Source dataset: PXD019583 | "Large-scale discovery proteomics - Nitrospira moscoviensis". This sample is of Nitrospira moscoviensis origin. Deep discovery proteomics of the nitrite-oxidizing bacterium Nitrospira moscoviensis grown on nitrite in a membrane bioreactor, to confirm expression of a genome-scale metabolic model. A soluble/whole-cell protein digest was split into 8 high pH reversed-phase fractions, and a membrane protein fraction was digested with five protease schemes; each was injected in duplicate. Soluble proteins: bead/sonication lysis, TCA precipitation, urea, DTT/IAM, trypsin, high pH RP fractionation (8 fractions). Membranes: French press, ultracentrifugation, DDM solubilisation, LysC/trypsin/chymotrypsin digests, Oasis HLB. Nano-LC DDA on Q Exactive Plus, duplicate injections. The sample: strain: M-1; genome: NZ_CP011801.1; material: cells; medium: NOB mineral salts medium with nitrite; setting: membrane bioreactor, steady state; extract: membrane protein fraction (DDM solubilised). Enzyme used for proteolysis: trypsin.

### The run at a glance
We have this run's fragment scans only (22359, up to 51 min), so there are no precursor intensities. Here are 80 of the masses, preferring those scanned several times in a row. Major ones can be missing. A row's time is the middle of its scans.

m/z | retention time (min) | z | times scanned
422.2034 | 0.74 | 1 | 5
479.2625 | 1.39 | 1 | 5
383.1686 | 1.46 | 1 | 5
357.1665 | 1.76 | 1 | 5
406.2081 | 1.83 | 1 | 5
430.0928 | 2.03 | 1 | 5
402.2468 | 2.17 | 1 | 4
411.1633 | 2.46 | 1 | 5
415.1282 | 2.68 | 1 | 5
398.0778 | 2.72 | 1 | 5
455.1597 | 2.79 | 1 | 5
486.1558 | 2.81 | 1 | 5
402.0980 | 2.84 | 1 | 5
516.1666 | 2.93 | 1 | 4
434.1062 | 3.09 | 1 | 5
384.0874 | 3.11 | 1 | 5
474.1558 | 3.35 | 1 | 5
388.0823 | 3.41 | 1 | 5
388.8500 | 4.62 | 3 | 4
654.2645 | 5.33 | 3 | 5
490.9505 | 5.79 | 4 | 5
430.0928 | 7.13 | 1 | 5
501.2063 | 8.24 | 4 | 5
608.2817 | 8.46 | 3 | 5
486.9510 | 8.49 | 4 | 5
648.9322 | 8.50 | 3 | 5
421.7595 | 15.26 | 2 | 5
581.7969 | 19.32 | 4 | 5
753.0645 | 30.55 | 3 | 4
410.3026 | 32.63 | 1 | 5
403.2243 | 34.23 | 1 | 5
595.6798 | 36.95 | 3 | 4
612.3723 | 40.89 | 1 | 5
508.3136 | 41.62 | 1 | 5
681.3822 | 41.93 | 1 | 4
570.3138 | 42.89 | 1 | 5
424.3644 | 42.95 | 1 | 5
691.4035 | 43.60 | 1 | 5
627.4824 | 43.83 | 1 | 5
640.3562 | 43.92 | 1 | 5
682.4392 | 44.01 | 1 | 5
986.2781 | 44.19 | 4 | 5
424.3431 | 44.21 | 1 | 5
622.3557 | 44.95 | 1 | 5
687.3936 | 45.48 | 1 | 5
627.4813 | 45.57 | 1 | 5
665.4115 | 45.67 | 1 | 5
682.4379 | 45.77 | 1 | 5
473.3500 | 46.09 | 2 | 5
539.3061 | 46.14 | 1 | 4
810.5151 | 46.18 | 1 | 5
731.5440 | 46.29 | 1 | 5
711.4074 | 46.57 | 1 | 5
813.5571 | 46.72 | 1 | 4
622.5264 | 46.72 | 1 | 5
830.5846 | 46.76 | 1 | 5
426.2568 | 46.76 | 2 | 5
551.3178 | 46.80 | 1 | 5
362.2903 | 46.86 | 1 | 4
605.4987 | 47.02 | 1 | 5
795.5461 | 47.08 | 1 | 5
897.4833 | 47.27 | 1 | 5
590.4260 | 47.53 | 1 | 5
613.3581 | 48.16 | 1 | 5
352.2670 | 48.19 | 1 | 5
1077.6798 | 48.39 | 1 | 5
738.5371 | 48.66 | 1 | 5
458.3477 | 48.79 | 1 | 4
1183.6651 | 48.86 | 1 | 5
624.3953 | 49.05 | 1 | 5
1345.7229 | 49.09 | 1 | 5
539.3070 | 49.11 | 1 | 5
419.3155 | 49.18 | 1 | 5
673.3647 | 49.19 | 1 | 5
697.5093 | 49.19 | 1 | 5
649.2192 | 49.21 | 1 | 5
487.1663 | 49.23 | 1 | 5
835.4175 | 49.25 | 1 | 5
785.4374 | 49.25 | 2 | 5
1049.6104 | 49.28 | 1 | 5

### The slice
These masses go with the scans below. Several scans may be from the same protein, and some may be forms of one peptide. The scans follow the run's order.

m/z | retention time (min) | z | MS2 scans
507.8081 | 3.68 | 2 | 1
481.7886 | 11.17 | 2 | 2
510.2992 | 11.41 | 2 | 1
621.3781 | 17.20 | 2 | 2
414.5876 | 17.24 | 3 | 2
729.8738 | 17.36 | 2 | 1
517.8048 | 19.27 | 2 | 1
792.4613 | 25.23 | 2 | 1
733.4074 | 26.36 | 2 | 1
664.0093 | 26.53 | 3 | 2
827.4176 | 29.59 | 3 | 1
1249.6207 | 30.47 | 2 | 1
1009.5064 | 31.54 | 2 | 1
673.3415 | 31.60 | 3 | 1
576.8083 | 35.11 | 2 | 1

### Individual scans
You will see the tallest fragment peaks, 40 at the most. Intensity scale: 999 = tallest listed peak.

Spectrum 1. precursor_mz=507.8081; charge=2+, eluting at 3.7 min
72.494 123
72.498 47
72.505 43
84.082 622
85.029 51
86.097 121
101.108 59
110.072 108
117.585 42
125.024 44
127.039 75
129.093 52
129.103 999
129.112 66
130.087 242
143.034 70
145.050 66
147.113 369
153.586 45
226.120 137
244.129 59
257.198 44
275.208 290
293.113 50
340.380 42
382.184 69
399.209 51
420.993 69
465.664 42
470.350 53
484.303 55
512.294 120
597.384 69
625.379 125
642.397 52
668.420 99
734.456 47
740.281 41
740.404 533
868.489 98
Best hit: GRNAILDKK (confidence 0.99)
Protein: Chaperonin GroEL (groEL, A0A0K2G9S5)
Identified fragments: y1-H2O+ = 129.103, imm. K-NH3 = 84.082, b7+ = 740.404, y1+ = 147.113, y2+ = 275.208, y1-NH3+ = 130.087, b6+ = 625.379, imm. L/I = 86.097, b5+ = 512.294, b4-NH3+ = 382.184, a6+ = 597.384, imm. R = 129.112, imm. K = 101.108, b4+ = 399.209, y2-H2O+ = 257.198

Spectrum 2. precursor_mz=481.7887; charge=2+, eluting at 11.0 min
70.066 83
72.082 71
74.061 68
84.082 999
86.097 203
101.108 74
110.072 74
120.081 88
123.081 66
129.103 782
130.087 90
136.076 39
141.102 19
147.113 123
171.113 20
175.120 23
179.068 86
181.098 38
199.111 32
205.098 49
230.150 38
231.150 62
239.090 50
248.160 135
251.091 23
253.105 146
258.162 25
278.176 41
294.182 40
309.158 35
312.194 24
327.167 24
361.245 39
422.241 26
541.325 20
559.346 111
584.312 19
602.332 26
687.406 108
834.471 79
Best hit: KFGAPTITK (confidence 0.99)
Protein: Chaperonin GroEL (groEL, A0A0K2G9S5)
Identified fragments: imm. K-NH3 = 84.082, y1-H2O+ = 129.103, imm. L/I = 86.097, y2+ = 248.160, y1+ = 147.113, y5+ = 559.346, y7+ = 687.406, y1-NH3+ = 130.087, imm. F = 120.081, imm. P = 70.066, y8+ = 834.471, a1+ = 101.108, imm. T = 74.061, int. PTI-H2O = 294.182, y3+ = 361.245, y2-H2O+ = 230.150, b6+ = 602.332, b2-H2O+ = 258.162, int. PTI = 312.194, int. GAPT = 327.167

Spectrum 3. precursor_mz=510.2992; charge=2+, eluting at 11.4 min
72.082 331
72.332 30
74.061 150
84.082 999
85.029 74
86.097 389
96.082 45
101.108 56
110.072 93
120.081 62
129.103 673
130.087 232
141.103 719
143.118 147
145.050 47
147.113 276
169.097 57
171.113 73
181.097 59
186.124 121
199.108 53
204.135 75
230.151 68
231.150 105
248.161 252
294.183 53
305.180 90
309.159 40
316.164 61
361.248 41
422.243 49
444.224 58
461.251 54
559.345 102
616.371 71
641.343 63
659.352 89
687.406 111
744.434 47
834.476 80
Against scan 2, the neutral mass is about 57.02 Da heavier. Recurring here: that scan's y1+, y2+, y3+, y5+, y7+ and y8+. Moved by the same mass: scan 2's b6+ to 659.352.
Best hit: K(+57.02)FGAPTITK (confidence 0.55); or (+57.02)-KFGAPTITK (confidence 0.30)
Protein: Chaperonin GroEL (groEL, A0A0K2G9S5)
Identified fragments, assuming the first: imm. K-NH3 = 84.082, y1-H2O+ = 129.103, imm. L/I = 86.097, y1+ = 147.113, y2+ = 248.161, y1-NH3+ = 130.087, imm. T = 74.061, y7+ = 687.406, y5+ = 559.345, b6+ = 659.352, y8+ = 834.476, y2-H2O+ = 230.151, b6-H2O+ = 641.343, imm. F = 120.081, b2-NH3+ = 316.164, b4-NH3+ = 444.224, imm. K = 101.108, b4+ = 461.251, y3+ = 361.248

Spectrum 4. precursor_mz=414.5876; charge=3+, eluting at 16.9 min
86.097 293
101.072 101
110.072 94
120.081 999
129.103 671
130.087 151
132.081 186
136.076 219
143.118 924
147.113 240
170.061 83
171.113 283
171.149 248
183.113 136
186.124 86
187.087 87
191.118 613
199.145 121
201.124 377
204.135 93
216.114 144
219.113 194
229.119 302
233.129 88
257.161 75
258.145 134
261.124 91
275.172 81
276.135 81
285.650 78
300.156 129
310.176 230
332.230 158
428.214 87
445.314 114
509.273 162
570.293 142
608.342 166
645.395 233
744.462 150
Best hit: AVEVVVAELK(+57.02)K (confidence 0.75)
Protein: Chaperonin GroEL (groEL, A0A0K2G9S5), if the peptide is right
Identified fragments: a2+ = 143.118, y1-H2O+ = 129.103, imm. L/I = 86.097, b2+ = 171.113, y1+ = 147.113, y5+ = 645.395, y2+ = 332.230, y1-NH3+ = 130.087, y6+ = 744.462, b3+ = 300.156, y3+ = 445.314

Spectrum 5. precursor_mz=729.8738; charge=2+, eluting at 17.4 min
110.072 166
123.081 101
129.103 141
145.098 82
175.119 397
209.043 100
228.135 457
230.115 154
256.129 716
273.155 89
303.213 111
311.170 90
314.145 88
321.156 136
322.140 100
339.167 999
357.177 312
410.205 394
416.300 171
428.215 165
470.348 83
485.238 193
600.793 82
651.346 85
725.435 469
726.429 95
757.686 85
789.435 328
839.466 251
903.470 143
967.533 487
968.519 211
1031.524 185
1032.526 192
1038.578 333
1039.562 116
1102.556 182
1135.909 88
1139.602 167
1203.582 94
Best hit: (+27.99)-NITAGANPM(+15.99)EIKR (confidence 0.90)
Protein: Chaperonin GroEL (groEL, A0A0K2G9S5)
Identified fragments: b3-H2O+ = 339.167, b2+ = 256.129, y9-CH4SO+ = 967.533, y6-CH4SO+ = 725.435, a2+ = 228.135, y1+ = 175.119, b4-H2O+ = 410.205, y6+ = 789.435, b3+ = 357.177, b5+ = 485.238, y9+ M+1 = 1032.526, y9+ = 1031.524, y10+ = 1102.556, y3+ = 416.300, b4+ = 428.215, int. TAG = 230.115, y7+ = 903.470, y2+ = 303.213, int. AGAN = 314.145

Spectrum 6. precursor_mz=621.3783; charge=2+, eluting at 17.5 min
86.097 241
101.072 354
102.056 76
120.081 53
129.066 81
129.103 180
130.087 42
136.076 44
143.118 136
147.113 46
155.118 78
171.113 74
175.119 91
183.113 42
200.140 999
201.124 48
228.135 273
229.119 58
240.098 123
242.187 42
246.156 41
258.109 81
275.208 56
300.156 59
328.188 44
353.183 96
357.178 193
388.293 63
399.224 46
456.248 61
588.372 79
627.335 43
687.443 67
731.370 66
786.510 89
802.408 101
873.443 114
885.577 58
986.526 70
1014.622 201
Best hit: (+57.02)-AVEVVVAELKK (confidence 0.85)
Protein: Chaperonin GroEL (groEL, A0A0K2G9S5)
Identified fragments: a2+ = 200.140, a1+ = 101.072, b2+ = 228.135, imm. L/I = 86.097, y9+ = 1014.622, b3+ = 357.178, y1-H2O+ = 129.103, int. VA-CO = 143.118, y7+ = 786.510, b1+ = 129.066, y5+ = 588.372, imm. E = 102.056, int. VA = 171.113, y6+ = 687.443, y3+ = 388.293, b4+ = 456.248, int. VAE = 300.156, int. VE = 229.119, y8+ = 885.577, y2+ = 275.208, int. VE-CO = 201.124, int. VVAE = 399.224, y1+ = 147.113, int. VEV = 328.188, int. LK = 242.187, y1-NH3+ = 130.087

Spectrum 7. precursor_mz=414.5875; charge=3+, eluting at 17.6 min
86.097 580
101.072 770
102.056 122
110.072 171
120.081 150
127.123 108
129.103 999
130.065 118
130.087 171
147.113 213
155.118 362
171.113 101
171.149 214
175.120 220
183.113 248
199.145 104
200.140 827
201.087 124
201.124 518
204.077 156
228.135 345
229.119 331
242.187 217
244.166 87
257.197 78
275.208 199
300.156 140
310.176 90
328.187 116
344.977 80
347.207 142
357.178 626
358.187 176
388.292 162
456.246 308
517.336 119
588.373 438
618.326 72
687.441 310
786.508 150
Same neutral mass as scan 6, at another charge and at about the same time. The peaks in common include scan 6's b3+, b4+, y1+, y2+, y3+, y5+, y6+ and y7+.
Best hit: (+57.02)-AVEVVVAELKK (confidence 0.65)
Protein: Chaperonin GroEL (groEL, A0A0K2G9S5), if the peptide is right
Identified fragments: y1-H2O+ = 129.103, a2+ = 200.140, a1+ = 101.072, b3+ = 357.178, imm. L/I = 86.097, int. VE-CO = 201.124, y5+ = 588.373, b2+ = 228.135, int. VE = 229.119, y6+ = 687.441, b4+ = 456.246, int. LK = 242.187, int. VV-CO = 171.149, y1+ = 147.113, y2+ = 275.208, y1-NH3+ = 130.087, y3+ = 388.292, y7+ = 786.508, int. VAE = 300.156, int. AE = 201.087, imm. E = 102.056, y4+ = 517.336, int. VEV = 328.187, int. VV = 199.145, int. VA = 171.113, int. VEV-H2O = 310.176, y2-H2O+ = 257.197

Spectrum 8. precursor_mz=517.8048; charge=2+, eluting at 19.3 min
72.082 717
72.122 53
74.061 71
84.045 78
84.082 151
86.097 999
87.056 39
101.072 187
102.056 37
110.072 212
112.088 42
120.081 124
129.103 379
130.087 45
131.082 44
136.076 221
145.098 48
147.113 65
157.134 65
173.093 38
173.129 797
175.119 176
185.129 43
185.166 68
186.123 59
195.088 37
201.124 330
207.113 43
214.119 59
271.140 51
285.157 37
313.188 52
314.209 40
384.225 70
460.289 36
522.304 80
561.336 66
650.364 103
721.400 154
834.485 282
Best hit: TVLAQAIYR (confidence 0.99)
Protein: Chaperonin GroEL (groEL, A0A0K2G9S5)
Identified fragments: imm. L/I = 86.097, a2+ = 173.129, imm. V = 72.082, b2+ = 201.124, y7+ = 834.485, imm. Y = 136.076, imm. Q = 101.072, y1+ = 175.119, y6+ = 721.400, y5+ = 650.364, y4+ = 522.304, imm. Q-NH3 = 84.045, a1+ = 74.061, int. LAQA = 384.225, int. LA-CO = 157.134, int. LAQ = 313.188, int. AQA = 271.140, int. LA = 185.129, imm. R-NH3 = 112.088, b3+ = 314.209

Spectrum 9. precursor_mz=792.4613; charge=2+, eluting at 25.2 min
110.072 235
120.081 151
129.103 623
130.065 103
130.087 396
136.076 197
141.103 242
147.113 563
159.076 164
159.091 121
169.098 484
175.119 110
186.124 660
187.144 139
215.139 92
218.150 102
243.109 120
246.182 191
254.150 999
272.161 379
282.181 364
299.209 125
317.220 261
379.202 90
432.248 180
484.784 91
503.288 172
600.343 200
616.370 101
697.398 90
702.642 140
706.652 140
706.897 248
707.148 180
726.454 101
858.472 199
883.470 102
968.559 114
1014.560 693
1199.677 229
Best hit: ASILK(+57.02)GVNQLADAVK (confidence 0.75)
Protein: Chaperonin GroEL (groEL, A0A0K2G9S5), if the peptide is right
Identified fragments: b3-H2O+ = 254.150, y10+ = 1014.560, y1-H2O+ = 129.103, y1+ = 147.113, y1-NH3+ = 130.087, b3+ = 272.161, y3+ = 317.220, y11+ = 1199.677, y11++ = 600.343, y8+ = 858.472, y2+ = 246.182, y4+ = 432.248, y5+ = 503.288, b2+ = 159.076, y3-H2O+ = 299.209, int. NQ = 243.109, b9+ = 968.559, b7+ = 726.454, y6+ = 616.370, b9++ = 484.784

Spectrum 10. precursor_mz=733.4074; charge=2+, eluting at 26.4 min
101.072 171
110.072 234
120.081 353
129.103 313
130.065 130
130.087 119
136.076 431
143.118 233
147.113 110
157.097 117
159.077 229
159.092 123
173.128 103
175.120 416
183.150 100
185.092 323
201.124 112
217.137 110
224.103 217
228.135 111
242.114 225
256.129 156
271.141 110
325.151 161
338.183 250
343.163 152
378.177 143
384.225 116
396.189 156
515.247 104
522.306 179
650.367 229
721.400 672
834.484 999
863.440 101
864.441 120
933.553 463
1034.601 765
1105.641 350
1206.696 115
Compared with scan 8, this peptide measures about 431.21 Da heavier. Shared peaks include that scan's y1+, y4+, y5+, y6+ and y7+.
Best hit: GTTTATVLAQAIYR (confidence 0.99)
Protein: Chaperonin GroEL (groEL, A0A0K2G9S5)
Identified fragments: y7+ = 834.484, y9+ = 1034.601, y6+ = 721.400, y8+ = 933.553, imm. Y = 136.076, y1+ = 175.120, y10+ = 1105.641, y2+ = 338.183, b2+ = 159.077, y5+ = 650.367, b3-H2O+ = 242.114, y4+ = 522.306, imm. Q = 101.072, b4-H2O+ = 343.163, int. LAQA = 384.225, y11+ = 1206.696, int. TV = 201.124, int. AQA = 271.141, b6-H2O+ = 515.247, int. TV-CO = 173.128

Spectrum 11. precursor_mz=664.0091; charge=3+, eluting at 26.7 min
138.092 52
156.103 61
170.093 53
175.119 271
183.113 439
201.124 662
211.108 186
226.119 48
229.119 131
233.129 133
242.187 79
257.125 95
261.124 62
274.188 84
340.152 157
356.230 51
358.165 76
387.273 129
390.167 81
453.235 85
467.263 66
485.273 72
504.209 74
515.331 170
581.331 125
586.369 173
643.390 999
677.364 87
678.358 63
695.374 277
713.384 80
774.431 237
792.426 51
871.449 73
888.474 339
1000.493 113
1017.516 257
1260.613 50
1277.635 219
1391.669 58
Best hit: EVELKNPYENMGAQLVR (confidence 0.99)
Protein: Chaperonin GroEL (groEL, A0A0K2G9S5)
Identified fragments: y6+ = 643.390, a2+ = 201.124, y8+ = 888.474, b6-H2O+ = 695.374, y1+ = 175.119, y9+ = 1017.516, y7+ = 774.431, y11+ = 1277.635, b2-H2O+ = 211.108, y5+ = 586.369, y4+ = 515.331, b3-H2O+ = 340.152, int. PY-CO = 233.129, b2+ = 229.119, y3+ = 387.273, b5-H2O+ = 581.331, y9-NH3+ = 1000.493, int. GAQ = 257.125, b4-H2O+ = 453.235, y2+ = 274.188, int. PYE = 390.167, b6+ = 713.384, int. LK = 242.187, b3+ = 358.165, int. NPYE = 504.209, y8-NH3+ = 871.449, int. ELKN = 485.273, int. PY = 261.124, y12+ = 1391.669, int. LKN = 356.230, b7-H2O+ = 792.426, y11-NH3+ = 1260.613

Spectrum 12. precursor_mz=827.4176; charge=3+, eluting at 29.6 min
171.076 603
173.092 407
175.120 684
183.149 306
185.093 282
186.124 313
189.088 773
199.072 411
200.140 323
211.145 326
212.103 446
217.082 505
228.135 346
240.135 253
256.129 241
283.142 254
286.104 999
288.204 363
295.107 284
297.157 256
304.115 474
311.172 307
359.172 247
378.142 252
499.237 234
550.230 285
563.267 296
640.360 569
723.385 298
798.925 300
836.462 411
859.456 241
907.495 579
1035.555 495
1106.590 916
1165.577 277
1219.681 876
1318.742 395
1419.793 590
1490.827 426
Best hit: no reliable match

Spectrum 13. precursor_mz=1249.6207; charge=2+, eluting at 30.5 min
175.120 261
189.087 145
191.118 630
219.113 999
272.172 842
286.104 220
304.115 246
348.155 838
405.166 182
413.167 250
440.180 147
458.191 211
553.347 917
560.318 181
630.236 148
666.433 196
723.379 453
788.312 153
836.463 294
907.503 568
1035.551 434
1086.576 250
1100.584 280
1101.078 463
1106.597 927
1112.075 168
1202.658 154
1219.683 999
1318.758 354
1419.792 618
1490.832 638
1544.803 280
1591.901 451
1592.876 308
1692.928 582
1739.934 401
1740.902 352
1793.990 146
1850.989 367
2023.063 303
Best hit: TSDTAGDGTTTATVLAQAIYREGAK (confidence 0.99)
Protein: Chaperonin GroEL (groEL, A0A0K2G9S5)
Identified fragments: y11+ = 1219.683, y10+ = 1106.597, y14+ = 1490.832, y13+ = 1419.792, y16+ = 1692.928, y8+ = 907.503, y6+ = 723.379, y15+ = 1591.901, y9+ = 1035.551, y18+ = 1850.989, y12+ = 1318.758, y20+ = 2023.063, y7+ = 836.463, b3+ = 304.115, b3-H2O+ = 286.104, b5-H2O+ = 458.191, b4+ = 405.166, y5+ = 560.318, y11-NH3+ = 1202.658, b9-H2O+ = 788.312, b7-H2O+ = 630.236, y17+ = 1793.990, b2+ = 189.087

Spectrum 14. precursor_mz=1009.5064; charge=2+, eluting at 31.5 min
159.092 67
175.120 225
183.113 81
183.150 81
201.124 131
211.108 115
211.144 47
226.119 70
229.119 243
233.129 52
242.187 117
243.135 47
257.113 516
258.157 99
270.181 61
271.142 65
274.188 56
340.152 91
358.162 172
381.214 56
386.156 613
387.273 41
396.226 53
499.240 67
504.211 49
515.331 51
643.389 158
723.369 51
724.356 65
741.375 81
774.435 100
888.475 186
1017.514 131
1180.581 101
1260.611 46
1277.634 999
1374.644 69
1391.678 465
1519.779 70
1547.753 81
Compared with scan 11, this peptide measures about 27.99 Da heavier. The peaks in common include scan 11's y3+, y4+, y6+, y7+, y8+, y9+, y11+ and y12+. Shifted by that mass: that scan's b2+ to 257.113, b3+ to 386.156, b6+ to 741.375.
Best hit: (+27.99)-EVELKNPYENMGAQLVR (confidence 0.55); or EVELK(+27.99)NPYENMGAQLVR (confidence 0.05)
Protein: Chaperonin GroEL (groEL, A0A0K2G9S5), if the peptide is right
Identified fragments, assuming the first: y11+ = 1277.634, b3+ = 386.156, b2+ = 257.113, y12+ = 1391.678, a2+ = 229.119, y1+ = 175.120, y8+ = 888.475, a3+ = 358.162, y6+ = 643.389, y9+ = 1017.514, int. LK = 242.187, y10+ = 1180.581, y7+ = 774.435, b6+ = 741.375, y13+ = 1519.779, y12-NH3+ = 1374.644, b4+ = 499.240, b6-NH3+ = 724.356, y2+ = 274.188, b6-H2O+ = 723.369, y4+ = 515.331, int. NPYE = 504.211, int. EL = 243.135, y11-NH3+ = 1260.611, y3+ = 387.273

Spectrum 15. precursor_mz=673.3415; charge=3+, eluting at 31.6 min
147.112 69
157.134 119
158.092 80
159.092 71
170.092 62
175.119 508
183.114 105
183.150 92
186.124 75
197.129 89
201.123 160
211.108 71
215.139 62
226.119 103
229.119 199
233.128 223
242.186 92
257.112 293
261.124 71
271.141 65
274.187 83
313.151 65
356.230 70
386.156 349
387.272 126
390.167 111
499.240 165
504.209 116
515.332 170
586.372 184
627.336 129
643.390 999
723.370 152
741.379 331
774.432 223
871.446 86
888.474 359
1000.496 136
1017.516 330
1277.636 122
Relative to scan 11, the neutral mass is about 28.00 Da heavier. Recurring here: that scan's y3+, y4+, y5+, y6+, y7+, y8+, y9+ and y11+. Shifted by that mass: scan 11's b2+ to 257.112, b3+ to 386.156, b6+ to 741.379.
Best hit: (+27.99)-EVELKNPYENMGAQLVR (confidence 0.85)
Protein: Chaperonin GroEL (groEL, A0A0K2G9S5)
Identified fragments: y6+ = 643.390, y1+ = 175.119, y8+ = 888.474, b3+ = 386.156, b6+ = 741.379, y9+ = 1017.516, b2+ = 257.112, int. PY-CO = 233.128, y7+ = 774.432, a2+ = 229.119, y5+ = 586.372, y4+ = 515.332, b4+ = 499.240, b6-H2O+ = 723.370, y9-NH3+ = 1000.496, b5+ = 627.336, y3+ = 387.272, y11+ = 1277.636, int. NPYE = 504.209, int. PYE = 390.167, int. LK = 242.186, y8-NH3+ = 871.446, y2+ = 274.187, y1-NH3+ = 158.092, int. PY = 261.124, int. LKN = 356.230

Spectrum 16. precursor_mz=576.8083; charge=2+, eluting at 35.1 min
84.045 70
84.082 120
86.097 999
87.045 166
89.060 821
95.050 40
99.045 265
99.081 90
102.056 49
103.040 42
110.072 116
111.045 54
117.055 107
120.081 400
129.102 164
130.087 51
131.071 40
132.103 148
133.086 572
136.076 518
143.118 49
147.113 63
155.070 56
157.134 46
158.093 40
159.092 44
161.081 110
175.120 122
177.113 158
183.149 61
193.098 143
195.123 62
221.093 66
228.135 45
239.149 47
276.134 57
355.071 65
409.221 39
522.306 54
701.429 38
Best hit: not identified

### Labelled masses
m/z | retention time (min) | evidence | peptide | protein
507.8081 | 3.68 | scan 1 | GRNAILDKK | groEL
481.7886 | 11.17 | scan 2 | KFGAPTITK | groEL
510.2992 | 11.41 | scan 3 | K(+57.02)FGAPTITK (site uncertain) | groEL
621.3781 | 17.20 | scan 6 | (+57.02)-AVEVVVAELKK | groEL
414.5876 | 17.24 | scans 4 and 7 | AVEVVVAELK(+57.02)K (uncertain) | groEL, if the peptide is right
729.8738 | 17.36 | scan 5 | (+27.99)-NITAGANPM(+15.99)EIKR | groEL
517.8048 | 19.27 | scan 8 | TVLAQAIYR | groEL
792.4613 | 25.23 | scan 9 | ASILK(+57.02)GVNQLADAVK (uncertain) | groEL, if the peptide is right
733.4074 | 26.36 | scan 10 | GTTTATVLAQAIYR | groEL
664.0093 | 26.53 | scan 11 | EVELKNPYENMGAQLVR | groEL
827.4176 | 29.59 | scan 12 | unknown | -
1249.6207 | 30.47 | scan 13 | TSDTAGDGTTTATVLAQAIYREGAK | groEL
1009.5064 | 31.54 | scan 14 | (+27.99)-EVELKNPYENMGAQLVR (uncertain) | groEL, if the peptide is right
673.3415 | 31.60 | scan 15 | (+27.99)-EVELKNPYENMGAQLVR | groEL
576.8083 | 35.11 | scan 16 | unknown | -

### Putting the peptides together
- Scans 1, 2, 3, 5, 6, 8, 10, 11, 13 and 15: 8 peptides of Chaperonin GroEL (groEL, A0A0K2G9S5). These scans cover residues 34-50, 58-74, 80-117 and 122-132 of its 545 residues. Scans 4, 7, 9 and 14 may belong here too.